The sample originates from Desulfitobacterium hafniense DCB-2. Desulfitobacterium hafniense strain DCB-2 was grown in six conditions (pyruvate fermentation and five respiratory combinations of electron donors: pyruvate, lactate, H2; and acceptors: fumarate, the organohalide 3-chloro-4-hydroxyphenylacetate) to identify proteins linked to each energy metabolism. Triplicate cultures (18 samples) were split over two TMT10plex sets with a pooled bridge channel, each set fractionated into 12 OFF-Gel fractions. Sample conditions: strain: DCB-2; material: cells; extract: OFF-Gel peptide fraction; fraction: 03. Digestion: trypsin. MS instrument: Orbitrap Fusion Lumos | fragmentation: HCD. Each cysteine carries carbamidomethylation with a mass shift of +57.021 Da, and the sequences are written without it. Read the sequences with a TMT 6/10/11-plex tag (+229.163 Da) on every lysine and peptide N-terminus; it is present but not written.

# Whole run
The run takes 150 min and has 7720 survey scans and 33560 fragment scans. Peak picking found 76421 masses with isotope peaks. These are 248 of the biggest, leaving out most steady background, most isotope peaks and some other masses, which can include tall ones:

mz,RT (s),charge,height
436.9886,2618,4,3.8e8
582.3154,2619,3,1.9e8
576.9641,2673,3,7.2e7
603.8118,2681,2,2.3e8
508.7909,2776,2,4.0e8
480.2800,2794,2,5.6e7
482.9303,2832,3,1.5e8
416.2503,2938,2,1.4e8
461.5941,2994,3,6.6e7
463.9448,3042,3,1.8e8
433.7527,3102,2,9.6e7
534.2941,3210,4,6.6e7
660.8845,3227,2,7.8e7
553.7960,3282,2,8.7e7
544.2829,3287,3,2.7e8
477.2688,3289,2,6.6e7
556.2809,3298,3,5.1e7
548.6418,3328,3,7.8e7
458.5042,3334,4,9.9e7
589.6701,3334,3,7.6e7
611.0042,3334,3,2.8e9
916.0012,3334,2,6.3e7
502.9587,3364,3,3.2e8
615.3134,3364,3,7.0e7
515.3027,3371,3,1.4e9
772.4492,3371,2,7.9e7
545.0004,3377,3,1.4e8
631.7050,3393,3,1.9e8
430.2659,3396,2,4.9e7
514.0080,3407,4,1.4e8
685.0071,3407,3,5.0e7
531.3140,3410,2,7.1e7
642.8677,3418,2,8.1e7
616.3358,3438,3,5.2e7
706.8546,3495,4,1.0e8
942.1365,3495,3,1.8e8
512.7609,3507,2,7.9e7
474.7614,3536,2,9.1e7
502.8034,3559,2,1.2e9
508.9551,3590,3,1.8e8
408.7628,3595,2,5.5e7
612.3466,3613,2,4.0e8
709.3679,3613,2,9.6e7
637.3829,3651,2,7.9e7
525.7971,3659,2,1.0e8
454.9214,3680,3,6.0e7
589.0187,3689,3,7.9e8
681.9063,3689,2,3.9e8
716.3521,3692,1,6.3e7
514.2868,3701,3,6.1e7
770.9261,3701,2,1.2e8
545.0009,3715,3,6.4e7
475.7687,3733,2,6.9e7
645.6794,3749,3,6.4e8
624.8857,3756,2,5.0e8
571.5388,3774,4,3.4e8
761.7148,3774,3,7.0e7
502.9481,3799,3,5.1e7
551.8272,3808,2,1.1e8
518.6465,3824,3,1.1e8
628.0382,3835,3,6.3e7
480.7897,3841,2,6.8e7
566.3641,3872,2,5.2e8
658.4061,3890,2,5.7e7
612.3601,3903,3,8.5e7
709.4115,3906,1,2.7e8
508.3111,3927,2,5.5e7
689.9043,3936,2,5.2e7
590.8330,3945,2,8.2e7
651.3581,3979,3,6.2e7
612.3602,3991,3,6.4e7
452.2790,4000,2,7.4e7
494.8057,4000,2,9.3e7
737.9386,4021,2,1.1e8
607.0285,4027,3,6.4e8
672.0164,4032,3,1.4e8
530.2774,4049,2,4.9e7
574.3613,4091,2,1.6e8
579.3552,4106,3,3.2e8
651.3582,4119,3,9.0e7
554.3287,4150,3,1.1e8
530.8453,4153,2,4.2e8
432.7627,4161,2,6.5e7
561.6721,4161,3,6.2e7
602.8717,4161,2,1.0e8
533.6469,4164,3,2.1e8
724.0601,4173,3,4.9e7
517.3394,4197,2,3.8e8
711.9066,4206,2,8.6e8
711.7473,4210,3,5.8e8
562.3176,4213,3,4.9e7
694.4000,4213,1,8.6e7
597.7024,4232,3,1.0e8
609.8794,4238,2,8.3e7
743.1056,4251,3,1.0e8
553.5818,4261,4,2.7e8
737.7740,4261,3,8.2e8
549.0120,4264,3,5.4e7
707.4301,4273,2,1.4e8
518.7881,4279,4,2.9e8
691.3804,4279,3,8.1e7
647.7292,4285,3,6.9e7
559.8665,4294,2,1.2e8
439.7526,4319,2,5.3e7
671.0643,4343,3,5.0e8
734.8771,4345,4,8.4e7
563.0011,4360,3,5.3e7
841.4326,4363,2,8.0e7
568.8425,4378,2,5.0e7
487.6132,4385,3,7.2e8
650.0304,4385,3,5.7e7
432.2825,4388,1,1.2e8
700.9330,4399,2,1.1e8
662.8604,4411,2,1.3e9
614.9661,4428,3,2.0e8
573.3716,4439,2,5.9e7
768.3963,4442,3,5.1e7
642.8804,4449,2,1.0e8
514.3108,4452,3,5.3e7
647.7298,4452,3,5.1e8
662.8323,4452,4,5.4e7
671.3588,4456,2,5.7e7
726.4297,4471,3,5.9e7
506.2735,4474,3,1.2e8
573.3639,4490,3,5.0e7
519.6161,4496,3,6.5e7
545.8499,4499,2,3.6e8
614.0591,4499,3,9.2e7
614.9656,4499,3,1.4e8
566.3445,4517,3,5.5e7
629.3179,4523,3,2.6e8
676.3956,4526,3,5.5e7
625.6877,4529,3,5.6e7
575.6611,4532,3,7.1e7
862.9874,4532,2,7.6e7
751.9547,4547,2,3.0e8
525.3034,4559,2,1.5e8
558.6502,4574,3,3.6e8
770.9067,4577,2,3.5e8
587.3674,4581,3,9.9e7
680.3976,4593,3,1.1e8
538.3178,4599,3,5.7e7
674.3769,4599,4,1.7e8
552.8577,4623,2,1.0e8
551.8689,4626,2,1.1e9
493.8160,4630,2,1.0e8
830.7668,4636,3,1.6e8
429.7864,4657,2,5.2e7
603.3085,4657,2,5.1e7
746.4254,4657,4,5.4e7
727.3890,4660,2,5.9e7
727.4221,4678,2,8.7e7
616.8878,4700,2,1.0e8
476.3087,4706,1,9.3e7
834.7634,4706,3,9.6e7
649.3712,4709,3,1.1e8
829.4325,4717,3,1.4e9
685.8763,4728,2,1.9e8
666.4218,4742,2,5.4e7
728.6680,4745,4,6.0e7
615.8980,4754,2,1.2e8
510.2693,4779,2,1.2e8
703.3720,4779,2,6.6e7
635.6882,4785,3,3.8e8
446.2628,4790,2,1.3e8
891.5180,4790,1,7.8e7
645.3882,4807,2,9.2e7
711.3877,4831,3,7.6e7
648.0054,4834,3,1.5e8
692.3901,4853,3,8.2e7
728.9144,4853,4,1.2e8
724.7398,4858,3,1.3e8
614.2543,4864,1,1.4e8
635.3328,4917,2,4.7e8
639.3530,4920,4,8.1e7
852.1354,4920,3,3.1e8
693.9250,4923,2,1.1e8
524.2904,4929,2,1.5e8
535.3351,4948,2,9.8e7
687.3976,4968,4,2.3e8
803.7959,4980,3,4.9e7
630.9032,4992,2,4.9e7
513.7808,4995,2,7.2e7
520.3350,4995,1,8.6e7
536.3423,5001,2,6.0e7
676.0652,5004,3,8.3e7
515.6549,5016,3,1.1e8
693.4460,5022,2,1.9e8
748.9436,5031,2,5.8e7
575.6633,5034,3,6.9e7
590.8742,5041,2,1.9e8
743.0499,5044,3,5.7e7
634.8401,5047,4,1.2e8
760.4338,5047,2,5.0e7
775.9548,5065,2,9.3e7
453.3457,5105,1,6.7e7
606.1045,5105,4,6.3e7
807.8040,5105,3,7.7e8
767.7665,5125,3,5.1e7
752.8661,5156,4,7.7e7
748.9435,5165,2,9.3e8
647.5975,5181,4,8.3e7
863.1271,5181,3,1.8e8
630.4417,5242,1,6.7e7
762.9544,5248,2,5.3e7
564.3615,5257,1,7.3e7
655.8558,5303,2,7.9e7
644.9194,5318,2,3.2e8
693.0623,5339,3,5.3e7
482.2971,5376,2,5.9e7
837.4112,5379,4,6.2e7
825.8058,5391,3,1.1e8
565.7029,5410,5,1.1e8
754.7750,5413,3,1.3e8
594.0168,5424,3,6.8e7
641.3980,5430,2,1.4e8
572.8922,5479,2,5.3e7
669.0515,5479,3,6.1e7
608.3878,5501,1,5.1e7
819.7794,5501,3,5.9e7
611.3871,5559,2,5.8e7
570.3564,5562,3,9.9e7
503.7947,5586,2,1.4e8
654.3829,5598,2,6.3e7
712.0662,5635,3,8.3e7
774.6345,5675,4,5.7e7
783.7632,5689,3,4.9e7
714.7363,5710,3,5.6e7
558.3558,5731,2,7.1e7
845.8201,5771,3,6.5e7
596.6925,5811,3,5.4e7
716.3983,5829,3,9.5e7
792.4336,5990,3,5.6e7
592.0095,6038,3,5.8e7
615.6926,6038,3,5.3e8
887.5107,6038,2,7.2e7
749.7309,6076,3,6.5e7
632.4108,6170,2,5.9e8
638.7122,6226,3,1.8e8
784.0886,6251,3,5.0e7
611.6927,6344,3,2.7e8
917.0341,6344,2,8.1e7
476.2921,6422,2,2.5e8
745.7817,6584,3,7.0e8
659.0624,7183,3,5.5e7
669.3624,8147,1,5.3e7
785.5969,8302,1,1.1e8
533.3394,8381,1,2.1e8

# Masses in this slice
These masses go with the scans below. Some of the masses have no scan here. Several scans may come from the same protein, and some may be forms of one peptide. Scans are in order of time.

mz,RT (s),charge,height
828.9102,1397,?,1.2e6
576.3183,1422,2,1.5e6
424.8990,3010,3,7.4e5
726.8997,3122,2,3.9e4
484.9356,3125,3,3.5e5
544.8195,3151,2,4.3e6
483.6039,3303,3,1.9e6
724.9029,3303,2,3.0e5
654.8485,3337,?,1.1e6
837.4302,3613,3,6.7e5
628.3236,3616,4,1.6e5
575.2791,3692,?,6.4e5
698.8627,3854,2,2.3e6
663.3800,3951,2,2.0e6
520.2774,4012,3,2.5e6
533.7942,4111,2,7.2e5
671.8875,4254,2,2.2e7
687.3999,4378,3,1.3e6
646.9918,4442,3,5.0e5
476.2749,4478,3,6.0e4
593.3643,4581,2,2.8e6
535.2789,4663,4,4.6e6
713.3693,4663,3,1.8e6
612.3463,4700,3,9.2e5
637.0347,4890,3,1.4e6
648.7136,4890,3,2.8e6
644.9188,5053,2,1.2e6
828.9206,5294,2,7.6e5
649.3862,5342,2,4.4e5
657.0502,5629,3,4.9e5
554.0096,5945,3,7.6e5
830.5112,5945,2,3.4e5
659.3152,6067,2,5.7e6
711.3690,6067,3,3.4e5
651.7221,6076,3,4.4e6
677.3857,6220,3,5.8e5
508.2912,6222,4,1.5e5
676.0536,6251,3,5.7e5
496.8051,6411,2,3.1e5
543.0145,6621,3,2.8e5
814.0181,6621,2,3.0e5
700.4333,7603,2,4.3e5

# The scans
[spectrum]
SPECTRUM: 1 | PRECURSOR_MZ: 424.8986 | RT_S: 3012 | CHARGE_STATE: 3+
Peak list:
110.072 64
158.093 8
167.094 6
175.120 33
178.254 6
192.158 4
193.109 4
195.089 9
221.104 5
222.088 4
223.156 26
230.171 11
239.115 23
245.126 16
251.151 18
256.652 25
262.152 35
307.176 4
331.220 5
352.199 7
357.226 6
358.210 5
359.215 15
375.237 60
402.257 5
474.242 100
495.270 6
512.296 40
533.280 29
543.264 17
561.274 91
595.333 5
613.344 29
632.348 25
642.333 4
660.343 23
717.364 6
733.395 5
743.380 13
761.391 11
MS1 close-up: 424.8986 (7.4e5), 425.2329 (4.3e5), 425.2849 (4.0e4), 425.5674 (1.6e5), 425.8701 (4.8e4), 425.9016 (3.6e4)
Match: EDSVTHISR (prob. 99%)
Source protein: Putative signal transduction protein with CBS and DRTGG domains (Dhaf_2409, B8FTK3)
Fragment annotation: [(175.120, "y(1)"), (262.152, "y(2)"), (375.237, "y(3)"), (512.296, "y(4)"), (256.652, "y(4)²⁺"), (613.344, "y(5)"), (307.176, "y(5)²⁺"), (359.215, "b(1)"), (474.242, "b(2)"), (561.274, "b(3)"), (660.343, "b(4)"), (761.391, "b(5)"), (158.093, "y(1)-NH3"), (245.126, "y(2)-NH3"), (357.226, "y(3)-H2O"), (358.210, "y(3)-NH3"), (495.270, "y(4)-NH3"), (595.333, "y(5)-H2O"), (543.264, "b(3)-H2O"), (642.333, "b(4)-H2O"), (743.380, "b(5)-H2O"), (331.220, "a(1)"), (533.280, "a(3)"), (632.348, "a(4)"), (733.395, "a(5)"), (221.104, "internal-TH-H2O"), (223.156, "internal-HI-CO"), (239.115, "internal-TH"), (251.151, "internal-HI"), (352.199, "internal-THI"), (110.072, "imm(H)"), (230.171, "intact tag")]

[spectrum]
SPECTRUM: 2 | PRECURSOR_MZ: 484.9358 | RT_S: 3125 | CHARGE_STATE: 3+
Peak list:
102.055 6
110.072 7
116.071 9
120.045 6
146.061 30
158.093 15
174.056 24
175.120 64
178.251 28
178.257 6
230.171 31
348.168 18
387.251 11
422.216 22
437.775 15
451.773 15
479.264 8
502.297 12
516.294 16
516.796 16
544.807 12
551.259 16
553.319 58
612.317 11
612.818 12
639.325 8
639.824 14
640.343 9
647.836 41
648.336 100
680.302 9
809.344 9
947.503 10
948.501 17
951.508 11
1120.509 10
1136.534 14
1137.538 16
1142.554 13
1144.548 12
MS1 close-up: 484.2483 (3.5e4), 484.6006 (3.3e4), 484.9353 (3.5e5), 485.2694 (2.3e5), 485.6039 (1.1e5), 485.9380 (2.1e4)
Match: GKEEEGW[+3.9949]R (prob. 90%)
Source protein: Probable lipid II flippase MurJ (murJ, B8FUP7)
Fragment annotation: [(175.120, "y(1)"), (422.216, "y(3)"), (551.259, "y(4)"), (680.302, "y(5)"), (809.344, "y(6)"), (387.251, "b(3)²⁺"), (451.773, "b(4)²⁺"), (516.294, "b(5)²⁺"), (544.807, "b(6)²⁺"), (158.093, "y(1)-NH3"), (348.168, "y(2)-NH3"), (479.264, "prec-NH3³⁺"), (102.055, "imm(E)"), (230.171, "intact tag"), (516.796, "b(5)²⁺ isotope")]

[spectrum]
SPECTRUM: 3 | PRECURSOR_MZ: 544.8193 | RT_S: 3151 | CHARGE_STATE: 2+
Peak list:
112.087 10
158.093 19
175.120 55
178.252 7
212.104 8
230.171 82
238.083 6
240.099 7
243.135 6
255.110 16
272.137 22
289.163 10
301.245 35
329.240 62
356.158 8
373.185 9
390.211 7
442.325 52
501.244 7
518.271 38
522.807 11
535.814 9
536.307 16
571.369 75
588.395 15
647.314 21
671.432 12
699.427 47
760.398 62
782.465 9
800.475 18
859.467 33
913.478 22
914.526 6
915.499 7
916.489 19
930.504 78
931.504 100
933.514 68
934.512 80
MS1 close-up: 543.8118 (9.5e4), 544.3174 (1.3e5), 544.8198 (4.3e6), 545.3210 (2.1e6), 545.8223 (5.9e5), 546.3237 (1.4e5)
Match: VVDGVTNR (prob. 90%)
Source protein: ABC transporter related (Dhaf_2849, B8FXF3)
Fragment annotation: [(175.120, "y(1)"), (289.163, "y(2)"), (390.211, "y(3)"), (760.398, "y(7)"), (329.240, "b(1)"), (699.427, "b(5)"), (800.475, "b(6)"), (914.526, "b(7)"), (158.093, "y(1)-NH3"), (272.137, "y(2)-NH3"), (373.185, "y(3)-NH3"), (782.465, "b(6)-H2O"), (301.245, "a(1)"), (671.432, "a(5)"), (535.814, "prec-H2O²⁺"), (536.307, "prec-NH3²⁺"), (112.087, "imm(R-NH3)"), (230.171, "intact tag")]

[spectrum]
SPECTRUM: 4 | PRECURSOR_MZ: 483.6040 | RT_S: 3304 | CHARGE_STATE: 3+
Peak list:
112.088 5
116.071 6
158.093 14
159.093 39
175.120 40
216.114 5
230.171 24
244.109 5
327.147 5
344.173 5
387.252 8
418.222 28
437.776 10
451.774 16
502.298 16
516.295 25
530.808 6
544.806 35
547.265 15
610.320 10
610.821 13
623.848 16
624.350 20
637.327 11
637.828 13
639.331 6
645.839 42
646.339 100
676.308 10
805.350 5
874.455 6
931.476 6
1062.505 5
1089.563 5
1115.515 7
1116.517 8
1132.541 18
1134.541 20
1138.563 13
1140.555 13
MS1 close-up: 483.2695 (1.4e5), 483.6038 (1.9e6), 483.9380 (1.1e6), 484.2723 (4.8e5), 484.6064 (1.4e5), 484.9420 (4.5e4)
Relative to scan 2, the neutral mass is about 4.00 Da lighter. Shared peaks include scan 2's b(3)²⁺, b(4)²⁺, b(5)²⁺, b(6)²⁺ and y(1). Shifted by that mass: that scan's y(3) to 418.222, y(4) to 547.265, y(5) to 676.308, y(6) to 805.350.
Match: GKEEEGWR (prob. 99%)
Source protein: Probable lipid II flippase MurJ (murJ, B8FUP7)
Fragment annotation: [(175.120, "y(1)"), (418.222, "y(3)"), (547.265, "y(4)"), (676.308, "y(5)"), (805.350, "y(6)"), (387.252, "b(3)²⁺"), (451.774, "b(4)²⁺"), (516.295, "b(5)²⁺"), (544.806, "b(6)²⁺"), (158.093, "y(1)-NH3"), (344.173, "y(2)-NH3"), (112.088, "imm(R-NH3)"), (159.093, "imm(W)"), (230.171, "intact tag")]

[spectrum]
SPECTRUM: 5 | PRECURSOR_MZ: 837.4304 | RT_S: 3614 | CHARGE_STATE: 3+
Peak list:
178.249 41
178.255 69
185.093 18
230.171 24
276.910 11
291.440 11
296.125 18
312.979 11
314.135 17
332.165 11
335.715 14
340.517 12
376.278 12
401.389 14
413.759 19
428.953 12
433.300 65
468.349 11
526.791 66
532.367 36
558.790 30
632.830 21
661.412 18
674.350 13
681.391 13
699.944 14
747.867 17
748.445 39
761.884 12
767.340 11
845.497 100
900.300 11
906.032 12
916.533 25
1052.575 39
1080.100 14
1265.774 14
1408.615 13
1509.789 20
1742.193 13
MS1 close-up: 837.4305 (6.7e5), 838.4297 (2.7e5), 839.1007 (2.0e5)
Match: TRPNM[+15.9949]VGDM[+15.9949]ETTAPSEVGK (prob. 90%)
Source protein: Filamentation induced by cAMP protein Fic (Dhaf_1819, B8FQH3)
Fragment annotation: [(376.278, "y(1)"), (433.300, "y(2)"), (532.367, "y(3)"), (661.412, "y(4)"), (748.445, "y(5)"), (845.497, "y(6)"), (916.533, "y(7)"), (558.790, "b(8)²⁺"), (681.391, "b(4)-NH3"), (1052.575, "b(8)-CH4SO"), (296.125, "internal-PSE-H2O"), (314.135, "internal-PSE"), (230.171, "intact tag")]

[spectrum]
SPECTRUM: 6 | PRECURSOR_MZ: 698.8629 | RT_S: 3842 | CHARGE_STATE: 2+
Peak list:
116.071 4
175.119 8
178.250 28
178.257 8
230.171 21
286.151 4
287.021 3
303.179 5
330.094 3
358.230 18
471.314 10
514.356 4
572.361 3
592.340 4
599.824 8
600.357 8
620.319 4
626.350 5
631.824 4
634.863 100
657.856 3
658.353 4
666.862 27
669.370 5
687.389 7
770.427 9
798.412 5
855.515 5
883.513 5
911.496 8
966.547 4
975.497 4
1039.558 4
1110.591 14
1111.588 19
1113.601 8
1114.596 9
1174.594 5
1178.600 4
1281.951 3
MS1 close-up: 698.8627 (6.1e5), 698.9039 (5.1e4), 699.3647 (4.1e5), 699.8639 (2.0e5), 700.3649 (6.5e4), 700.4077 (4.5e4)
Match: QLESM[+15.9949]LM[+15.9949]QR (prob. 99%)
Source protein: Protein translocase subunit SecY (secY, B8G1Y6)
Fragment annotation: [(175.119, "y(1)"), (303.179, "y(2)"), (358.230, "b(1)"), (471.314, "b(2)"), (600.357, "b(3)"), (687.389, "b(4)"), (286.151, "y(2)-NH3"), (975.497, "y(8)-CH4SO"), (770.427, "b(5)-CH4SO"), (883.513, "b(6)-CH4SO"), (572.361, "a(3)"), (666.862, "prec-CH4SO²⁺"), (230.171, "intact tag")]

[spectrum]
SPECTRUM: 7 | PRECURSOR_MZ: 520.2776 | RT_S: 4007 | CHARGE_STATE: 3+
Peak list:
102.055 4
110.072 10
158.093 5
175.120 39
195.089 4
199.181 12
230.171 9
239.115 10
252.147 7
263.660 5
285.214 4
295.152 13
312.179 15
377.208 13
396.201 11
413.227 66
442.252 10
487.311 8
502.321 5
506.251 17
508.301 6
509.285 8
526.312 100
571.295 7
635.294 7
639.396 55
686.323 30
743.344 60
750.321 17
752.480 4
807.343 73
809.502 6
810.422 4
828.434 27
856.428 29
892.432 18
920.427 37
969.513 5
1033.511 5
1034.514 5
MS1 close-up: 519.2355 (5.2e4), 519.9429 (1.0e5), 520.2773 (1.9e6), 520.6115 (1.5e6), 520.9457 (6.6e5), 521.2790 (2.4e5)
Match: M[+15.9949]EEDGLIITHR (prob. 99%)
Source protein: Transcriptional regulator, GntR family (Dhaf_2547, B8FV65)
Fragment annotation: [(175.120, "y(1)"), (312.179, "y(2)"), (413.227, "y(3)"), (526.312, "y(4)"), (263.660, "y(4)²⁺"), (639.396, "y(5)"), (752.480, "y(6)"), (809.502, "y(7)"), (377.208, "b(1)"), (506.251, "b(2)"), (635.294, "b(3)"), (750.321, "b(4)"), (807.343, "b(5)"), (920.427, "b(6)"), (1033.511, "b(7)"), (158.093, "y(1)-NH3"), (295.152, "y(2)-NH3"), (396.201, "y(3)-NH3"), (508.301, "y(4)-H2O"), (509.285, "y(4)-NH3"), (442.252, "b(2)-CH4SO"), (571.295, "b(3)-CH4SO"), (686.323, "b(4)-CH4SO"), (743.344, "b(5)-CH4SO"), (856.428, "b(6)-CH4SO"), (969.513, "b(7)-CH4SO"), (892.432, "a(6)"), (239.115, "internal-TH"), (102.055, "imm(E)"), (110.072, "imm(H)"), (230.171, "intact tag"), (1034.514, "b(7) isotope")]

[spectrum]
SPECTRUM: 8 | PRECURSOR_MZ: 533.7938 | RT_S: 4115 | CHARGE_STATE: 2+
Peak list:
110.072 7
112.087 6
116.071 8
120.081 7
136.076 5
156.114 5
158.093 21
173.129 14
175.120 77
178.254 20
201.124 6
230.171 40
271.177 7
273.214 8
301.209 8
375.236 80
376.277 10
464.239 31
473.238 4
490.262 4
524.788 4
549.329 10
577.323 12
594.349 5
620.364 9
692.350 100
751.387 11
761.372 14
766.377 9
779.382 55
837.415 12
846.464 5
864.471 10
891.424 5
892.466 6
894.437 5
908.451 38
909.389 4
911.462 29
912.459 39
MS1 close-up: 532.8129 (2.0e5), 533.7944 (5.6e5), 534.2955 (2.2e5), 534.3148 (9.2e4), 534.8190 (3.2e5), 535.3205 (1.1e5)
Match: AM[+31.9898]LDSLR (prob. 90%)
Source protein: Preprotein translocase, YajC subunit (Dhaf_3621, B8FQV1)
Fragment annotation: [(175.120, "y(1)"), (375.236, "y(3)"), (490.262, "y(4)"), (766.377, "y(6)"), (301.209, "b(1)"), (464.239, "b(2)"), (577.323, "b(3)"), (692.350, "b(4)"), (779.382, "b(5)"), (892.466, "b(6)"), (158.093, "y(1)-NH3"), (271.177, "y(2)-NH3"), (473.238, "y(4)-NH3"), (761.372, "b(5)-H2O"), (273.214, "a(1)"), (549.329, "a(3)"), (751.387, "a(5)"), (864.471, "a(6)"), (524.788, "prec-H2O²⁺"), (173.129, "internal-SL-CO"), (201.124, "internal-SL"), (112.087, "imm(R-NH3)"), (230.171, "intact tag")]

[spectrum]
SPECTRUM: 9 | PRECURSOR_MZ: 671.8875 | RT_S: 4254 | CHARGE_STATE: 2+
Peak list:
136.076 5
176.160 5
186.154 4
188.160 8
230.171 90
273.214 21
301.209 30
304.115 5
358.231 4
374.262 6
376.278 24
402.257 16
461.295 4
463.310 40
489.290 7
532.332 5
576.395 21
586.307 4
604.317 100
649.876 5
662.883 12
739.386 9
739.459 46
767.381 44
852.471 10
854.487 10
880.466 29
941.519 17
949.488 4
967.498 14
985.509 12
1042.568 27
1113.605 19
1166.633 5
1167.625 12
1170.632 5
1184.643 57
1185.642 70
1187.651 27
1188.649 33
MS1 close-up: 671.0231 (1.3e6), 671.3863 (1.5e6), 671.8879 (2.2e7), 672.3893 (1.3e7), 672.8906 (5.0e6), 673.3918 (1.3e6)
Match: ATSDYLSK (prob. 99%)
Source protein: Protein translocase subunit SecY (secY, B8G1Y6)
Fragment annotation: [(376.278, "y(1)"), (463.310, "y(2)"), (576.395, "y(3)"), (739.459, "y(4)"), (854.487, "y(5)"), (941.519, "y(6)"), (1042.568, "y(7)"), (301.209, "b(1)"), (402.257, "b(2)"), (489.290, "b(3)"), (604.317, "b(4)"), (767.381, "b(5)"), (880.466, "b(6)"), (967.498, "b(7)"), (586.307, "b(4)-H2O"), (949.488, "b(7)-H2O"), (273.214, "a(1)"), (374.262, "a(2)"), (461.295, "a(3)"), (739.386, "a(5)"), (852.471, "a(6)"), (662.883, "prec-H2O²⁺"), (304.115, "internal-TSD"), (136.076, "imm(Y)"), (230.171, "intact tag")]

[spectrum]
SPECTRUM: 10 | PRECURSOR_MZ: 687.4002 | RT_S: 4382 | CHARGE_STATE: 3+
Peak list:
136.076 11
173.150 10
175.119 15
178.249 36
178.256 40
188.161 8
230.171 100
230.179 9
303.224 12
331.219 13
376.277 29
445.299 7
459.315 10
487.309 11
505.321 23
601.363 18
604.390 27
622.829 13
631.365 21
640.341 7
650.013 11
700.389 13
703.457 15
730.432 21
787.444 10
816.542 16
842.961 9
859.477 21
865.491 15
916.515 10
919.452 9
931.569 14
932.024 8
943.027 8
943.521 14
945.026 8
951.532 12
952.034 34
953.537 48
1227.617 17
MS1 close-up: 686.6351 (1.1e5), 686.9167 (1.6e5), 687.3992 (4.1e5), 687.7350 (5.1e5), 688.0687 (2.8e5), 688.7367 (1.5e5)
Match: TGVGSVENRDIVVEK (prob. 99%)
Source protein: Preprotein translocase, YajC subunit (Dhaf_3621, B8FQV1)
Fragment annotation: [(376.277, "y(1)"), (505.321, "y(2)"), (604.390, "y(3)"), (703.457, "y(4)"), (816.542, "y(5)"), (931.569, "y(6)"), (601.363, "y(8)²⁺"), (787.444, "y(12)²⁺"), (865.491, "y(14)²⁺"), (331.219, "b(1)"), (487.309, "b(3)"), (631.365, "b(5)"), (730.432, "b(6)"), (859.477, "b(7)"), (622.829, "b(10)²⁺"), (842.961, "b(14)²⁺"), (1227.617, "b(10)-NH3"), (303.224, "a(1)"), (459.315, "a(3)"), (230.171, "intact tag")]

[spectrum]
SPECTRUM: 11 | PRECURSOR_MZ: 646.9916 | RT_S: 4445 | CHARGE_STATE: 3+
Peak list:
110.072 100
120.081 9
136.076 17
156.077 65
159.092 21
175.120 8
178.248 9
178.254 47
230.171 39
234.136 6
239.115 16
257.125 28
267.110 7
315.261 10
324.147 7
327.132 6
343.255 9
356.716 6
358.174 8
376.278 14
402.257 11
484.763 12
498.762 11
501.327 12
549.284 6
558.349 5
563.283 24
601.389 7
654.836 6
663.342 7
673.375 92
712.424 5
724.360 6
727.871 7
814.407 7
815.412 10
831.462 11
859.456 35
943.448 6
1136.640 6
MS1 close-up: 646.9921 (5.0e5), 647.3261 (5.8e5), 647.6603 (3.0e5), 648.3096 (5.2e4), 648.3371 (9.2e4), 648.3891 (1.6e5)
Match: ATVGDWHELSQQTTH (prob. 99%)
Source protein: Putative signal transduction protein with CBS and DRTGG domains (Dhaf_2409, B8FTK3)
Fragment annotation: [(156.077, "y(1)"), (257.125, "y(2)"), (358.174, "y(3)"), (814.407, "y(7)"), (943.448, "y(8)"), (402.257, "b(2)"), (501.327, "b(3)"), (558.349, "b(4)"), (673.375, "b(5)"), (859.456, "b(6)"), (498.762, "b(7)²⁺"), (563.283, "b(8)²⁺"), (663.342, "b(10)²⁺"), (239.115, "y(2)-H2O"), (831.462, "a(6)"), (267.110, "internal-HE"), (324.147, "internal-WH"), (110.072, "imm(H)"), (159.092, "imm(W)"), (230.171, "intact tag")]

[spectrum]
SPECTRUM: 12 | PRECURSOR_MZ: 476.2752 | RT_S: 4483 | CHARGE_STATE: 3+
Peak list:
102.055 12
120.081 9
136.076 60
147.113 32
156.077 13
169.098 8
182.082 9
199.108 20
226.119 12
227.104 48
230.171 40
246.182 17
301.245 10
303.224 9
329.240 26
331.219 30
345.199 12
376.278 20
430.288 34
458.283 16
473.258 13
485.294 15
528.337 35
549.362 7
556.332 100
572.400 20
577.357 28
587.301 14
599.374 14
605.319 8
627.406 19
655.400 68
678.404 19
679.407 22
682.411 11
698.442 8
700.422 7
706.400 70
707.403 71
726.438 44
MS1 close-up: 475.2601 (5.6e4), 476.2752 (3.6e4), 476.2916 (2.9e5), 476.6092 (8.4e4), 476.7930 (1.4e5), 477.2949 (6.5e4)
Match: DIM[+15.9949]SYPVK (prob. 45%)
Source protein: Polynucleotide adenylyltransferase region (Dhaf_3428, B8FPL4), if the peptide is right
Fragment annotation: [(376.278, "y(1)"), (572.400, "y(3)"), (345.199, "b(1)"), (458.283, "b(2)"), (605.319, "b(3)"), (430.288, "a(2)"), (136.076, "imm(Y)"), (230.171, "intact tag")]

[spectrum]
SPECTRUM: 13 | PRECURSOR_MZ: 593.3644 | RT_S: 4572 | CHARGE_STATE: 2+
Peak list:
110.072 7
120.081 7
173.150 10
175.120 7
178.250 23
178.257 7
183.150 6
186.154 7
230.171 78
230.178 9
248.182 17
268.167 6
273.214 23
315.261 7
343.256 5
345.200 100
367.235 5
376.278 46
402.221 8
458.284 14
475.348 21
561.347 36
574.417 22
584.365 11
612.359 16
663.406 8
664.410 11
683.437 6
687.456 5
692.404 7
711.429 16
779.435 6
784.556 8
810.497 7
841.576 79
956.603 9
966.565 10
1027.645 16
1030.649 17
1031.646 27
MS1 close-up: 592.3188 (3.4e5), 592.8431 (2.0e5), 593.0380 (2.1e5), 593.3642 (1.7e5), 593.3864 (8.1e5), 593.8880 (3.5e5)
Match: ALIENIQR (prob. 60%)
Source protein: ParB-like partition protein (Dhaf_4953, B8G0K9), if the peptide is right
Fragment annotation: [(175.120, "y(1)"), (273.214, "a(1)"), (584.365, "prec-H2O²⁺"), (230.171, "intact tag")]

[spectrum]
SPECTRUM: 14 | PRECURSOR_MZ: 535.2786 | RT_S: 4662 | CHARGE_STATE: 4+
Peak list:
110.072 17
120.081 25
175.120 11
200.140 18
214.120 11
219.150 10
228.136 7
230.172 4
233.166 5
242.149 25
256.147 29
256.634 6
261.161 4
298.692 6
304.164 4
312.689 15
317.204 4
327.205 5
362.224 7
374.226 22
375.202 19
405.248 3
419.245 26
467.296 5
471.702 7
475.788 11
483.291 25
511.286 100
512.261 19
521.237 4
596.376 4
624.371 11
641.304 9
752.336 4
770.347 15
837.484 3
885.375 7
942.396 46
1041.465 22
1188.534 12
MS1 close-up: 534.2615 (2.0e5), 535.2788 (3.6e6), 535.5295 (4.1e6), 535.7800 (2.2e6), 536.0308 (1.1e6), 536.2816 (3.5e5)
Match: SGHIVNLFVGDEEHAER (prob. 99%)
Source protein: Transcription-repair-coupling factor (mfd, B8FZB7)
Fragment annotation: [(175.120, "y(1)"), (304.164, "y(2)"), (375.202, "y(3)"), (512.261, "y(4)"), (256.634, "y(4)²⁺"), (641.304, "y(5)"), (770.347, "y(6)"), (885.375, "y(7)"), (942.396, "y(8)"), (471.702, "y(8)²⁺"), (1041.465, "y(9)"), (521.237, "y(9)²⁺"), (1188.534, "y(10)"), (317.204, "b(1)"), (374.226, "b(2)"), (511.286, "b(3)"), (256.147, "b(3)²⁺"), (624.371, "b(4)"), (312.689, "b(4)²⁺"), (362.224, "b(5)²⁺"), (837.484, "b(6)"), (419.245, "b(6)²⁺"), (475.788, "b(7)²⁺"), (752.336, "y(6)-H2O"), (483.291, "a(3)"), (596.376, "a(4)"), (200.140, "internal-NL-CO"), (214.120, "internal-VN"), (228.136, "internal-NL"), (233.166, "internal-LF-CO"), (261.161, "internal-LF"), (327.205, "internal-IVN"), (110.072, "imm(H)"), (120.081, "imm(F)"), (230.172, "intact tag")]

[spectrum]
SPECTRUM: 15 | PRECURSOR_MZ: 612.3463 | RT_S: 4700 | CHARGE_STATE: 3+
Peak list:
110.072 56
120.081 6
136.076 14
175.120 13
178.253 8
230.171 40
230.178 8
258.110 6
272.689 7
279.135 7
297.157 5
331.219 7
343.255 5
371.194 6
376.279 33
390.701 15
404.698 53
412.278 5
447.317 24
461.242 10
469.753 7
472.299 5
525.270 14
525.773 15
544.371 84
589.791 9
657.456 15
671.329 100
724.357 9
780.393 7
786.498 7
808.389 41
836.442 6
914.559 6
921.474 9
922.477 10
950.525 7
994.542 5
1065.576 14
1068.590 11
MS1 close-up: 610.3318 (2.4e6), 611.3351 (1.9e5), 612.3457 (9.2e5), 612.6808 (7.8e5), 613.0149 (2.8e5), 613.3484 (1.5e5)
Match: YYDHLQELPAK (prob. 99%)
Source protein: Uroporphyrinogen decarboxylase (URO-D) domain-containing protein (Dhaf_0721, B8FVZ9)
Fragment annotation: [(376.279, "y(1)"), (447.317, "y(2)"), (544.371, "y(3)"), (272.689, "y(3)²⁺"), (657.456, "y(4)"), (786.498, "y(5)"), (914.559, "y(6)"), (671.329, "b(3)"), (808.389, "b(4)"), (404.698, "b(4)²⁺"), (921.474, "b(5)"), (461.242, "b(5)²⁺"), (525.270, "b(6)²⁺"), (589.791, "b(7)²⁺"), (780.393, "a(4)"), (258.110, "internal-QE"), (371.194, "internal-LQE"), (110.072, "imm(H)"), (136.076, "imm(Y)"), (230.171, "intact tag"), (525.773, "b(6)²⁺ isotope"), (922.477, "b(5) isotope")]

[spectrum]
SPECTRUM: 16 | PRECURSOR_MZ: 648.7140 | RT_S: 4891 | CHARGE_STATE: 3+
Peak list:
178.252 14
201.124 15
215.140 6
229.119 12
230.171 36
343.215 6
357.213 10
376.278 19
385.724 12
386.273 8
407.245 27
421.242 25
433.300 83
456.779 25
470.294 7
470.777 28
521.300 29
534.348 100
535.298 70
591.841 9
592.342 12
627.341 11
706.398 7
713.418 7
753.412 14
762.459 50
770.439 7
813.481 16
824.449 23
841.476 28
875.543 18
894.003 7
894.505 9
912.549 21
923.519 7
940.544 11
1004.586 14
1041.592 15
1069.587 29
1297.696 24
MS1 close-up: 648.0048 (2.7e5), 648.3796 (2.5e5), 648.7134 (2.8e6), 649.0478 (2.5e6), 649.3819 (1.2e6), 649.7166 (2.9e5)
Match: RTPEGAVELDLTGK (prob. 99%)
Source protein: YlxR domain-containing protein (Dhaf_3678, B8FR08)
Fragment annotation: [(376.278, "y(1)"), (433.300, "y(2)"), (534.348, "y(3)"), (762.459, "y(5)"), (875.543, "y(6)"), (1004.586, "y(7)"), (386.273, "b(1)"), (713.418, "b(4)"), (357.213, "b(4)²⁺"), (770.439, "b(5)"), (385.724, "b(5)²⁺"), (841.476, "b(6)"), (421.242, "b(6)²⁺"), (940.544, "b(7)"), (470.777, "b(7)²⁺"), (1069.587, "b(8)"), (535.298, "b(8)²⁺"), (591.841, "b(9)²⁺"), (1297.696, "b(10)"), (470.294, "b(2)-NH3"), (753.412, "b(5)-NH3"), (824.449, "b(6)-NH3"), (923.519, "b(7)-NH3"), (813.481, "a(6)"), (912.549, "a(7)"), (1041.592, "a(8)"), (201.124, "internal-VE-CO"), (215.140, "internal-LT"), (229.119, "internal-VE"), (230.171, "intact tag"), (592.342, "b(9)²⁺ isotope")]

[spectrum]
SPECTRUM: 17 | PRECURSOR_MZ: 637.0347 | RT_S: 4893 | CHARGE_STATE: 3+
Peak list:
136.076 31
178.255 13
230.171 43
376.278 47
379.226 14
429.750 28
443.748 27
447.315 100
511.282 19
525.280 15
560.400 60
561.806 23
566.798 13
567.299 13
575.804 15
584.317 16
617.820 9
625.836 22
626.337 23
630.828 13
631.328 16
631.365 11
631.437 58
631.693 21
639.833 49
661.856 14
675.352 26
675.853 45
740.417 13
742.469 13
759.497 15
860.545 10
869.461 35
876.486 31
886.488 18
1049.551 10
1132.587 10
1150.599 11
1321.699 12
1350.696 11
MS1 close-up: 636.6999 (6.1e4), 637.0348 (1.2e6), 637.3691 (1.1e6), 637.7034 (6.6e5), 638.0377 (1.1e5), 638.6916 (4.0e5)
Match: ERLEEYTQALAK (prob. 98%)
Source protein: Transcription-repair-coupling factor (mfd, B8FZB7)
Fragment annotation: [(376.278, "y(1)"), (447.315, "y(2)"), (560.400, "y(3)"), (631.437, "y(4)"), (759.497, "y(5)"), (860.545, "y(6)"), (379.226, "b(4)²⁺"), (886.488, "b(5)"), (443.748, "b(5)²⁺"), (1049.551, "b(6)"), (525.280, "b(6)²⁺"), (1150.599, "b(7)"), (575.804, "b(7)²⁺"), (639.833, "b(8)²⁺"), (675.352, "b(9)²⁺"), (742.469, "y(5)-NH3"), (740.417, "b(4)-NH3"), (869.461, "b(5)-NH3"), (1132.587, "b(7)-H2O"), (566.798, "b(7)-H2O²⁺"), (630.828, "b(8)-H2O²⁺"), (631.365, "prec-NH3³⁺"), (136.076, "imm(Y)"), (230.171, "intact tag"), (567.299, "b(7)-H2O²⁺ isotope"), (631.328, "b(8)-H2O²⁺ isotope")]

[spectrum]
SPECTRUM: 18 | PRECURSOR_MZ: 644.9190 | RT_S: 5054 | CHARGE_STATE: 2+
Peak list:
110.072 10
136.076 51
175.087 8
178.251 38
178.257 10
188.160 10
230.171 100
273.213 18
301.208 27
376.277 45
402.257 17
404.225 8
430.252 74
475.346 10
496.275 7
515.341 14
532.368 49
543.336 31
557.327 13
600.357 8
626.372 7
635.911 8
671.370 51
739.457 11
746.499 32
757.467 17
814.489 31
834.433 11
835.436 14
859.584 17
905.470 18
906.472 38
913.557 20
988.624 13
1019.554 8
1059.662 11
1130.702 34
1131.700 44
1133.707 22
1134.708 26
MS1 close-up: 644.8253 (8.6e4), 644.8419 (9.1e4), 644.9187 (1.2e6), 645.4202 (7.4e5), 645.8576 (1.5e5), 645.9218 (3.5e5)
Match: AEITIGVK (prob. 99%)
Source protein: Thioesterase superfamily protein (Dhaf_3066, B8G028)
Fragment annotation: [(376.277, "y(1)"), (475.346, "y(2)"), (532.368, "y(3)"), (746.499, "y(5)"), (859.584, "y(6)"), (988.624, "y(7)"), (301.208, "b(1)"), (430.252, "b(2)"), (543.336, "b(3)"), (757.467, "b(5)"), (814.489, "b(6)"), (913.557, "b(7)"), (626.372, "b(4)-H2O"), (739.457, "b(5)-H2O"), (273.213, "a(1)"), (402.257, "a(2)"), (515.341, "a(3)"), (635.911, "prec-H2O²⁺"), (230.171, "intact tag")]

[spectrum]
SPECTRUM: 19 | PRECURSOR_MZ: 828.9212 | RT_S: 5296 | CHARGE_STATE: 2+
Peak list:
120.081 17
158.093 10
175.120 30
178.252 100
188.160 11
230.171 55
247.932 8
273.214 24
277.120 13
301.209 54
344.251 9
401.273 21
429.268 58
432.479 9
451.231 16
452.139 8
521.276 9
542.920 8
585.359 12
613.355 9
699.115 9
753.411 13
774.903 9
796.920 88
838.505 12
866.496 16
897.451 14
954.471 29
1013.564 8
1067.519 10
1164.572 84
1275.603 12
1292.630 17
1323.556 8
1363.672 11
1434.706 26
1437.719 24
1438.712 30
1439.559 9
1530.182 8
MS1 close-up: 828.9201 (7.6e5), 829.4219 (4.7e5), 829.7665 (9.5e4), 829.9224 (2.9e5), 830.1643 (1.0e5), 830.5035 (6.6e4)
Match: AQPSM[+15.9949]GIFEFER (prob. 80%)
Source protein: TIGR02678 family protein (Dhaf_2034, B8FRF6), if the peptide is right
Fragment annotation: [(175.120, "y(1)"), (451.231, "y(3)"), (897.451, "y(7)"), (301.209, "b(1)"), (429.268, "b(2)"), (613.355, "b(4)"), (158.093, "y(1)-NH3"), (1067.519, "y(9)-CH4SO"), (1164.572, "y(10)-CH4SO"), (1292.630, "y(11)-CH4SO"), (753.411, "b(6)-CH4SO"), (866.496, "b(7)-CH4SO"), (1013.564, "b(8)-CH4SO"), (273.214, "a(1)"), (401.273, "a(2)"), (585.359, "a(4)"), (796.920, "prec-CH4SO²⁺"), (120.081, "imm(F)"), (230.171, "intact tag")]

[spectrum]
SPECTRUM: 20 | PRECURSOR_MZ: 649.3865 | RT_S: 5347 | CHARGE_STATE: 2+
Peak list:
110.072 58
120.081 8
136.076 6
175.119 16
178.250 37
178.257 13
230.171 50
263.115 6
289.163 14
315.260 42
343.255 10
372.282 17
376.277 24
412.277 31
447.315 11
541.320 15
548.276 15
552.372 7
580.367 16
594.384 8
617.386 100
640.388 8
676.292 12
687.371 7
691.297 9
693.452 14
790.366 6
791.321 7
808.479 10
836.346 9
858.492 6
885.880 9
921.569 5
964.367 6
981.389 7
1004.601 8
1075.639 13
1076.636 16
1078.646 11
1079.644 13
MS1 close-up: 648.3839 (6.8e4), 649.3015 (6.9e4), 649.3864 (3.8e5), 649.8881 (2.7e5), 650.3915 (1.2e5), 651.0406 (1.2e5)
Match: M[+15.9949]IDVFAK (prob. 90%)
Source protein: TRAP dicarboxylate transporter-DctP subunit (Dhaf_1241, B8G183)
Fragment annotation: [(376.277, "y(1)"), (447.315, "y(2)"), (594.384, "y(3)"), (693.452, "y(4)"), (808.479, "y(5)"), (921.569, "y(6)"), (541.320, "b(3)-CH4SO"), (640.388, "b(4)-CH4SO"), (858.492, "b(6)-CH4SO"), (617.386, "prec-CH4SO²⁺"), (120.081, "imm(F)"), (230.171, "intact tag")]

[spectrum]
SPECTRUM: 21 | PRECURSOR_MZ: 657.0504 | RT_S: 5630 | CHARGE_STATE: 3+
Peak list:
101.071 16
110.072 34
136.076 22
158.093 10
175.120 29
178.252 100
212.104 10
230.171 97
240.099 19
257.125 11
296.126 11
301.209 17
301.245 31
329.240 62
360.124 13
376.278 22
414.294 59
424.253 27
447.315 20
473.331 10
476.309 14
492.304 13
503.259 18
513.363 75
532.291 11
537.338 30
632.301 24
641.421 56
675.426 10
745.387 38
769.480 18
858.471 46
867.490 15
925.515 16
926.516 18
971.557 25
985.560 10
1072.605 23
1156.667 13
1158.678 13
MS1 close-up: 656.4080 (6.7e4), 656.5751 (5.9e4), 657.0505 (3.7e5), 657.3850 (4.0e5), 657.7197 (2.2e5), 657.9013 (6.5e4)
Match: ALVQQQTLLIEQAER (prob. 99%)
Source protein: Efflux transporter, RND family, MFP subunit (Dhaf_4678, B8FXS4)
Fragment annotation: [(175.120, "y(1)"), (503.259, "y(4)"), (632.301, "y(5)"), (745.387, "y(6)"), (858.471, "y(7)"), (971.557, "y(8)"), (1072.605, "y(9)"), (301.209, "b(1)"), (414.294, "b(2)"), (513.363, "b(3)"), (641.421, "b(4)"), (769.480, "b(5)"), (158.093, "y(1)-NH3"), (101.071, "imm(Q)"), (230.171, "intact tag")]

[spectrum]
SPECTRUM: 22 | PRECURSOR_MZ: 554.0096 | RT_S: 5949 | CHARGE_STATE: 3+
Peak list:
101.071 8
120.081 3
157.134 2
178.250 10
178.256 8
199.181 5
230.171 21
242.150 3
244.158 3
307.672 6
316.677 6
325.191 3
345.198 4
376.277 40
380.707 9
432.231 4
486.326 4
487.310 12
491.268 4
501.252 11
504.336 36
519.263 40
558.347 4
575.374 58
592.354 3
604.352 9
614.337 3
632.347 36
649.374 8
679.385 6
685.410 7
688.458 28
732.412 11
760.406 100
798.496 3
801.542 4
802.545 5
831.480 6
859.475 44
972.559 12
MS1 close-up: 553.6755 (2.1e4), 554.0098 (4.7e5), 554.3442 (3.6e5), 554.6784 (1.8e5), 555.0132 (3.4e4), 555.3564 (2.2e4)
Match: DSSLQVLLAQK (prob. 99%)
Source protein: ParB-like partition protein (Dhaf_4953, B8G0K9)
Fragment annotation: [(376.277, "y(1)"), (504.336, "y(2)"), (575.374, "y(3)"), (688.458, "y(4)"), (801.542, "y(5)"), (345.198, "b(1)"), (432.231, "b(2)"), (519.263, "b(3)"), (632.347, "b(4)"), (760.406, "b(5)"), (859.475, "b(6)"), (972.559, "b(7)"), (486.326, "y(2)-H2O"), (487.310, "y(2)-NH3"), (244.158, "y(2)-NH3²⁺"), (558.347, "y(3)-NH3"), (501.252, "b(3)-H2O"), (614.337, "b(4)-H2O"), (491.268, "a(3)"), (604.352, "a(4)"), (732.412, "a(5)"), (831.480, "a(6)"), (242.150, "internal-LQ"), (101.071, "imm(Q)"), (230.171, "intact tag")]

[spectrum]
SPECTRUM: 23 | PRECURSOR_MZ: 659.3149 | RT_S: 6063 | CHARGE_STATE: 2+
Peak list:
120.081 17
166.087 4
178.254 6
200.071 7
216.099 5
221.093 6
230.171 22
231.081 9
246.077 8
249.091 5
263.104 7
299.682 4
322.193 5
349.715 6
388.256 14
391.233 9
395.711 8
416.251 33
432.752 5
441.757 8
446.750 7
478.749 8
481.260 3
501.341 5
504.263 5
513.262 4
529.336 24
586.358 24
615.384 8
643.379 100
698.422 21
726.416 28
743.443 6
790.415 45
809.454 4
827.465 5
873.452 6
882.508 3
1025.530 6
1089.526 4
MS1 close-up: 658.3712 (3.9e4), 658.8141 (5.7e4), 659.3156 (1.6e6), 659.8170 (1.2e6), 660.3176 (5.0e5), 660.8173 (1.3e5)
Match: unknown

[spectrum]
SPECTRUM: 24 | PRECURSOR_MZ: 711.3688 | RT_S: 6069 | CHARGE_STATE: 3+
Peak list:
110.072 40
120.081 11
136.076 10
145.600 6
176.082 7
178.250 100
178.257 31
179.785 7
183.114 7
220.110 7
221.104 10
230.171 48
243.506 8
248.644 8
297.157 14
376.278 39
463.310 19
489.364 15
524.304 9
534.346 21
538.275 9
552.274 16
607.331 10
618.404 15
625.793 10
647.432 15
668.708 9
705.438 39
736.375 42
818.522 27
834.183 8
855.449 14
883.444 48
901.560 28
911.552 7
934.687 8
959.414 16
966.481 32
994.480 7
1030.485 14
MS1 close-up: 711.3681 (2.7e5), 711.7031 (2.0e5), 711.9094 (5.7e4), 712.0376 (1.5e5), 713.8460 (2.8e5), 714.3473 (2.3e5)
Match: FTEEFM[+15.9949]HM[+15.9949]LSELK (prob. 99%)
Source protein: Polynucleotide adenylyltransferase region (Dhaf_3428, B8FPL4)
Fragment annotation: [(376.278, "y(1)"), (489.364, "y(2)"), (618.404, "y(3)"), (705.438, "y(4)"), (818.522, "y(5)"), (552.274, "y(11)³⁺"), (607.331, "b(3)"), (736.375, "b(4)"), (883.444, "b(5)"), (1030.485, "b(6)"), (901.560, "y(6)-CH4SO"), (966.481, "b(6)-CH4SO"), (855.449, "a(5)"), (110.072, "imm(H)"), (120.081, "imm(F)"), (230.171, "intact tag")]

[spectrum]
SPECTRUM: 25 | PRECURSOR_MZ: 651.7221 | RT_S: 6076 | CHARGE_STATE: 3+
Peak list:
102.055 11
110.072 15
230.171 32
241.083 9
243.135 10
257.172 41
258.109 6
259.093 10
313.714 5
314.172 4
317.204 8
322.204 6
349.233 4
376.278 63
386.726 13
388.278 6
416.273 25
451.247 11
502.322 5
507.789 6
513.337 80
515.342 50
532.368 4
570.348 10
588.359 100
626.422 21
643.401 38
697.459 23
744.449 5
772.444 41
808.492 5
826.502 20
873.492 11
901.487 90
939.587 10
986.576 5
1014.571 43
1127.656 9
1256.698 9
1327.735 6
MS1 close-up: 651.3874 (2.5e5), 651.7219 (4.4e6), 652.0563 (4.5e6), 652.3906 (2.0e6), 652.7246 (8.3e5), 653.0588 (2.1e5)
Match: SVVQEELLEAIHK (prob. 99%)
Source protein: Transcription-repair-coupling factor (mfd, B8FZB7)
Fragment annotation: [(376.278, "y(1)"), (513.337, "y(2)"), (257.172, "y(2)²⁺"), (626.422, "y(3)"), (313.714, "y(3)²⁺"), (697.459, "y(4)"), (349.233, "y(4)²⁺"), (826.502, "y(5)"), (939.587, "y(6)"), (317.204, "b(1)"), (416.273, "b(2)"), (515.342, "b(3)"), (643.401, "b(4)"), (772.444, "b(5)"), (901.487, "b(6)"), (1014.571, "b(7)"), (1127.656, "b(8)"), (1256.698, "b(9)"), (1327.735, "b(10)"), (808.492, "y(5)-H2O"), (388.278, "a(2)"), (744.449, "a(5)"), (873.492, "a(6)"), (986.576, "a(7)"), (241.083, "internal-EE-H2O"), (243.135, "internal-EL"), (258.109, "internal-QE"), (259.093, "internal-EE"), (314.172, "internal-LEA"), (102.055, "imm(E)"), (110.072, "imm(H)"), (230.171, "intact tag")]

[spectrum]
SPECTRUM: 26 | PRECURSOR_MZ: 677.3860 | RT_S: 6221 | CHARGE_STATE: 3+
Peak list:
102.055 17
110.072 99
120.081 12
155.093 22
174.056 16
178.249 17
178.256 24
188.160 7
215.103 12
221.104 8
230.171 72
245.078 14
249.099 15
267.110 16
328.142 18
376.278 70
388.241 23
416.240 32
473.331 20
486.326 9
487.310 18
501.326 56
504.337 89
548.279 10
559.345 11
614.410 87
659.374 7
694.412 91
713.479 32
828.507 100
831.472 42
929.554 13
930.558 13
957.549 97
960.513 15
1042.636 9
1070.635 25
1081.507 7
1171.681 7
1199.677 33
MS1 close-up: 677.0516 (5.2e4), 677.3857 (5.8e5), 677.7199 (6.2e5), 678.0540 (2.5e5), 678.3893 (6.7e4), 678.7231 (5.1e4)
Match: TGILVDEIEHW[+3.9949]QK (prob. 90%)
Source protein: Transcription-repair-coupling factor (mfd, B8FZB7)
Fragment annotation: [(376.278, "y(1)"), (504.337, "y(2)"), (694.412, "y(3)"), (831.472, "y(4)"), (416.240, "y(4)²⁺"), (960.513, "y(5)"), (388.241, "b(2)"), (501.326, "b(3)"), (614.410, "b(4)"), (713.479, "b(5)"), (828.507, "b(6)"), (957.549, "b(7)"), (1070.635, "b(8)"), (1199.677, "b(9)"), (486.326, "y(2)-H2O"), (487.310, "y(2)-NH3"), (473.331, "a(3)"), (929.554, "a(7)"), (1042.636, "a(8)"), (1171.681, "a(9)"), (215.103, "internal-VD"), (245.078, "internal-DE"), (249.099, "internal-EH-H2O"), (267.110, "internal-EH"), (328.142, "internal-HW[+3.9949]"), (102.055, "imm(E)"), (110.072, "imm(H)"), (230.171, "intact tag"), (930.558, "a(7) isotope")]

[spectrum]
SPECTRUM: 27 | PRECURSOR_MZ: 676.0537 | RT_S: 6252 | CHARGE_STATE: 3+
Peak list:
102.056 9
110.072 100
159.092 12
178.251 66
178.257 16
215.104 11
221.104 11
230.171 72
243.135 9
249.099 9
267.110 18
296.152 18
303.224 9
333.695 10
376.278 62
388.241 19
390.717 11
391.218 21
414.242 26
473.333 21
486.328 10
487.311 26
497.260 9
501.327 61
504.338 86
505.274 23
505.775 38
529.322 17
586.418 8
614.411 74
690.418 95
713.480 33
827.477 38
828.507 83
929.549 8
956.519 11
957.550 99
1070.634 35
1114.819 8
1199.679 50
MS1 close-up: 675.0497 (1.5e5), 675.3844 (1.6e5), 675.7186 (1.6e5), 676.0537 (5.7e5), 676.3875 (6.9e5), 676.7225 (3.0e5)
Against scan 26, this peptide measures about 4.00 Da lighter. Shared peaks include scan 26's b(4), b(5), b(6), b(7), b(8), b(9), y(1) and y(2). Shifted by that mass, divided by the ion's charge: scan 26's y(3) to 690.418, y(4) to 827.477, y(4)²⁺ to 414.242, y(5) to 956.519.
Match: TGILVDEIEHWQK (prob. 99%)
Source protein: Transcription-repair-coupling factor (mfd, B8FZB7)
Fragment annotation: [(376.278, "y(1)"), (504.338, "y(2)"), (690.418, "y(3)"), (827.477, "y(4)"), (414.242, "y(4)²⁺"), (956.519, "y(5)"), (388.241, "b(2)"), (501.327, "b(3)"), (614.411, "b(4)"), (713.480, "b(5)"), (828.507, "b(6)"), (957.550, "b(7)"), (1070.634, "b(8)"), (1199.679, "b(9)"), (486.328, "y(2)-H2O"), (487.311, "y(2)-NH3"), (303.224, "a(1)"), (473.333, "a(3)"), (586.418, "a(4)"), (215.104, "internal-VD"), (243.135, "internal-EI"), (249.099, "internal-EH-H2O"), (267.110, "internal-EH"), (102.056, "imm(E)"), (110.072, "imm(H)"), (159.092, "imm(W)"), (230.171, "intact tag")]

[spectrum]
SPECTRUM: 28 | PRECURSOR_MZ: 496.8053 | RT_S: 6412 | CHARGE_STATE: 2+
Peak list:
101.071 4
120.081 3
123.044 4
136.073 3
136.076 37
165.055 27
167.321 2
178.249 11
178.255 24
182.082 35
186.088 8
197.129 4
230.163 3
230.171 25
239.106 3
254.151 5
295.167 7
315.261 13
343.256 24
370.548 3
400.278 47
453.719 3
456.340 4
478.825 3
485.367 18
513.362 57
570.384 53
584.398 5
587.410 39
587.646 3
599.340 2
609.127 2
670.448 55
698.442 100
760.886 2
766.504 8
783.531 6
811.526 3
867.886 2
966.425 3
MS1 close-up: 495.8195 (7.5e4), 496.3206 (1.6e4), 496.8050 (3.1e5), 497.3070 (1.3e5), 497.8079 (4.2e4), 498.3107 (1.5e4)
Match: LGLGQLY (prob. 99%)
Source protein: Transcription-repair-coupling factor (mfd, B8FZB7)
Fragment annotation: [(182.082, "y(1)"), (295.167, "y(2)"), (343.256, "b(1)"), (400.278, "b(2)"), (513.362, "b(3)"), (570.384, "b(4)"), (698.442, "b(5)"), (811.526, "b(6)"), (315.261, "a(1)"), (485.367, "a(3)"), (670.448, "a(5)"), (783.531, "a(6)"), (186.088, "internal-GQ"), (101.071, "imm(Q)"), (136.076, "imm(Y)"), (230.171, "intact tag")]

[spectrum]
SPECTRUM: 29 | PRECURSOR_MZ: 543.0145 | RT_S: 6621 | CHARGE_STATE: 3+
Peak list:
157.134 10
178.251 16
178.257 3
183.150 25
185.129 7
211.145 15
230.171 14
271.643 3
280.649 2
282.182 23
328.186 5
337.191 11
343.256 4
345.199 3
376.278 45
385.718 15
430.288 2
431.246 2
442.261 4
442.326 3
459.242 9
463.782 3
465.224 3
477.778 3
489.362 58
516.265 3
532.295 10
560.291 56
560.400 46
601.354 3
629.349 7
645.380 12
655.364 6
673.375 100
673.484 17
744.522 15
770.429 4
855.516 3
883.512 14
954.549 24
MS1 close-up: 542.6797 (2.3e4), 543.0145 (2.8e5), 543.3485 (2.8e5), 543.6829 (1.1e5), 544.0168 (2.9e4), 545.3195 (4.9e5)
Match: DNTLPIALALK (prob. 99%)
Source protein: N-acetylmuramoyl-L-alanine amidase (Dhaf_2674, B8FW88)
Fragment annotation: [(376.278, "y(1)"), (489.362, "y(2)"), (560.400, "y(3)"), (673.484, "y(4)"), (744.522, "y(5)"), (345.199, "b(1)"), (459.242, "b(2)"), (560.291, "b(3)"), (673.375, "b(4)"), (770.429, "b(5)"), (883.512, "b(6)"), (954.549, "b(7)"), (655.364, "b(4)-H2O"), (431.246, "a(2)"), (532.295, "a(3)"), (645.380, "a(4)"), (855.516, "a(6)"), (157.134, "internal-IA-CO"), (183.150, "internal-LP-CO"), (185.129, "internal-IA"), (211.145, "internal-LP"), (282.182, "internal-PIA"), (230.171, "intact tag")]

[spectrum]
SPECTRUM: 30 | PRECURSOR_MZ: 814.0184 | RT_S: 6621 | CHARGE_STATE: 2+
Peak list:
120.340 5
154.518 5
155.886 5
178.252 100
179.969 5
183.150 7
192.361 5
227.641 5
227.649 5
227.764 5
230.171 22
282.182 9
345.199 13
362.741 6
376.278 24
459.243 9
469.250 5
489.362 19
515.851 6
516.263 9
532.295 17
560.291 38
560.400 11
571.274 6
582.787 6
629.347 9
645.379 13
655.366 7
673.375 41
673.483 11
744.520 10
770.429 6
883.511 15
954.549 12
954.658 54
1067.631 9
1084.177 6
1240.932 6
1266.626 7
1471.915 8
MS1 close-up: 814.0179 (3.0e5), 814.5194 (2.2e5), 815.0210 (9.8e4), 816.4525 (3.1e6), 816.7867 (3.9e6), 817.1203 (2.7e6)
Same neutral mass as scan 29, in a different charge state and at about the same time. The peaks in common include scan 29's b(5), b(6), b(7), y(1), y(2), y(3), y(4) and y(5).
Match: DNTLPIALALK (prob. 99%)
Source protein: N-acetylmuramoyl-L-alanine amidase (Dhaf_2674, B8FW88)
Fragment annotation: [(376.278, "y(1)"), (489.362, "y(2)"), (560.400, "y(3)"), (673.483, "y(4)"), (744.520, "y(5)"), (954.658, "y(7)"), (345.199, "b(1)"), (459.243, "b(2)"), (560.291, "b(3)"), (673.375, "b(4)"), (770.429, "b(5)"), (883.511, "b(6)"), (954.549, "b(7)"), (1067.631, "b(8)"), (655.366, "b(4)-H2O"), (532.295, "a(3)"), (645.379, "a(4)"), (282.182, "internal-PIA"), (230.171, "intact tag")]

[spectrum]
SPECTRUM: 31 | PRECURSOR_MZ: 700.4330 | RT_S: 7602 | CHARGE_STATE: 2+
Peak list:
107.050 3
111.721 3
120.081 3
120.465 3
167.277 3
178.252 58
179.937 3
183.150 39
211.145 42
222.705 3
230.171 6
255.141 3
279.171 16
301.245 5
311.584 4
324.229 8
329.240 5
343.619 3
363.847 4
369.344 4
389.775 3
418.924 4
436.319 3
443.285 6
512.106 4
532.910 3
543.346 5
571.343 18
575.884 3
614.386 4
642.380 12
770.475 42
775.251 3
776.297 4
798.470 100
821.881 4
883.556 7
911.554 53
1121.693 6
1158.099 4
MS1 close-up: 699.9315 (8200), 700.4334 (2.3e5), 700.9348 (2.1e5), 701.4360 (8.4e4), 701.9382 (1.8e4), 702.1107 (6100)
Match: VNQAGVIPIIF (prob. 99%)
Source protein: Protein translocase subunit SecY (secY, B8G1Y6)
Fragment annotation: [(279.171, "y(2)"), (329.240, "b(1)"), (443.285, "b(2)"), (571.343, "b(3)"), (642.380, "b(4)"), (798.470, "b(6)"), (911.554, "b(7)"), (1121.693, "b(9)"), (301.245, "a(1)"), (543.346, "a(3)"), (614.386, "a(4)"), (770.475, "a(6)"), (883.556, "a(7)"), (183.150, "internal-IP-CO"), (211.145, "internal-IP"), (324.229, "internal-IPI"), (120.081, "imm(F)"), (230.171, "intact tag")]

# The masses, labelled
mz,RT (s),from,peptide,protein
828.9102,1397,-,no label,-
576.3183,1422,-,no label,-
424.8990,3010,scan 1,EDSVTHISR,Putative signal transduction protein with CBS and DRTGG domains (B8FTK3)
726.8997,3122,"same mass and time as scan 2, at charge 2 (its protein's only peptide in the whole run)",GKEEEGW[+3.9949]R,murJ (rests on one peptide)
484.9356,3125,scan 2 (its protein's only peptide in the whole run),GKEEEGW[+3.9949]R,murJ (rests on one peptide)
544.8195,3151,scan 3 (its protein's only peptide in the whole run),VVDGVTNR,ABC transporter related (B8FXF3) (rests on one peptide)
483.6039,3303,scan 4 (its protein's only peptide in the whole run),GKEEEGWR,murJ (rests on one peptide)
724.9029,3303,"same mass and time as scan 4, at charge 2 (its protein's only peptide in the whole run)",GKEEEGWR,murJ (rests on one peptide)
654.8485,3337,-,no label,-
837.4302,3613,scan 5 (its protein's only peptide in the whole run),TRPNM[+15.9949]VGDM[+15.9949]ETTAPSEVGK,Filamentation induced by cAMP protein Fic (B8FQH3) (rests on one peptide)
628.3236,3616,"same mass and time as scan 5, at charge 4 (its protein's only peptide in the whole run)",TRPNM[+15.9949]VGDM[+15.9949]ETTAPSEVGK,Filamentation induced by cAMP protein Fic (B8FQH3) (rests on one peptide)
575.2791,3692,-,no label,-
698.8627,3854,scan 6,QLESM[+15.9949]LM[+15.9949]QR,secY
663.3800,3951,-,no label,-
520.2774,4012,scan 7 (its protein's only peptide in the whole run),M[+15.9949]EEDGLIITHR,"Transcriptional regulator, GntR family (B8FV65) (rests on one peptide)"
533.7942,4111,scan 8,AM[+31.9898]LDSLR,"Preprotein translocase, YajC subunit (B8FQV1)"
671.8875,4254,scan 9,ATSDYLSK,secY
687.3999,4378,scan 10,TGVGSVENRDIVVEK,"Preprotein translocase, YajC subunit (B8FQV1)"
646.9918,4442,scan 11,ATVGDWHELSQQTTH,Putative signal transduction protein with CBS and DRTGG domains (B8FTK3)
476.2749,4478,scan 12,DIM[+15.9949]SYPVK (only a guess),"Polynucleotide adenylyltransferase region (B8FPL4), if the peptide is right"
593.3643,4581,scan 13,ALIENIQR (uncertain),"ParB-like partition protein (B8G0K9), if the peptide is right"
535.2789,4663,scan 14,SGHIVNLFVGDEEHAER,mfd
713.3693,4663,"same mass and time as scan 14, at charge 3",SGHIVNLFVGDEEHAER,mfd
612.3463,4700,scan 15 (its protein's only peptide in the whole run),YYDHLQELPAK,Uroporphyrinogen decarboxylase (URO-D) domain-containing protein (B8FVZ9) (rests on one peptide)
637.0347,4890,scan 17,ERLEEYTQALAK,mfd
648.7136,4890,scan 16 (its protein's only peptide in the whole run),RTPEGAVELDLTGK,YlxR domain-containing protein (B8FR08) (rests on one peptide)
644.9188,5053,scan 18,AEITIGVK,Thioesterase superfamily protein (B8G028)
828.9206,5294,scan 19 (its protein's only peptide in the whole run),AQPSM[+15.9949]GIFEFER (uncertain),"TIGR02678 family protein (B8FRF6), if the peptide is right (rests on one peptide)"
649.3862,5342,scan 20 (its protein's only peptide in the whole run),M[+15.9949]IDVFAK,TRAP dicarboxylate transporter-DctP subunit (B8G183) (rests on one peptide)
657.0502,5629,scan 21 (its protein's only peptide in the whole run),ALVQQQTLLIEQAER,"Efflux transporter, RND family, MFP subunit (B8FXS4) (rests on one peptide)"
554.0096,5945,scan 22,DSSLQVLLAQK,ParB-like partition protein (B8G0K9)
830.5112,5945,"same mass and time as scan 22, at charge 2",DSSLQVLLAQK,ParB-like partition protein (B8G0K9)
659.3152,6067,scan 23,no label,-
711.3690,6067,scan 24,FTEEFM[+15.9949]HM[+15.9949]LSELK,Polynucleotide adenylyltransferase region (B8FPL4)
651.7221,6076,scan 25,SVVQEELLEAIHK,mfd
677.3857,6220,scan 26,TGILVDEIEHW[+3.9949]QK,mfd
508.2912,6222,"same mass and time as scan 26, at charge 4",TGILVDEIEHW[+3.9949]QK,mfd
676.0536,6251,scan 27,TGILVDEIEHWQK,mfd
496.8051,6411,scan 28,LGLGQLY,mfd
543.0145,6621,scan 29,DNTLPIALALK,N-acetylmuramoyl-L-alanine amidase (B8FW88)
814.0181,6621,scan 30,DNTLPIALALK,N-acetylmuramoyl-L-alanine amidase (B8FW88)
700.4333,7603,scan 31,VNQAGVIPIIF,secY

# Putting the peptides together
- Scans 1 and 11: 2 peptides of Putative signal transduction protein with CBS and DRTGG domains (Dhaf_2409, B8FTK3). These scans cover residues 207-221 and 265-273 of its 437 residues.
- Scans 6, 9 and 31: 3 peptides of Protein translocase subunit SecY (secY, B8G1Y6). These scans cover residues 261-271, 355-362 and 414-422 of its 429 residues.
- Scans 8 and 10: 2 peptides of Preprotein translocase, YajC subunit (Dhaf_3621, B8FQV1). These scans cover residues 36-42 and 80-94 of its 118 residues.
- Scans 14, 17, 25, 26, 27 and 28: 5 peptides of Transcription-repair-coupling factor (mfd, B8FZB7). These scans cover residues 345-356, 415-444, 938-944 and 1171-1183 of its 1197 residues.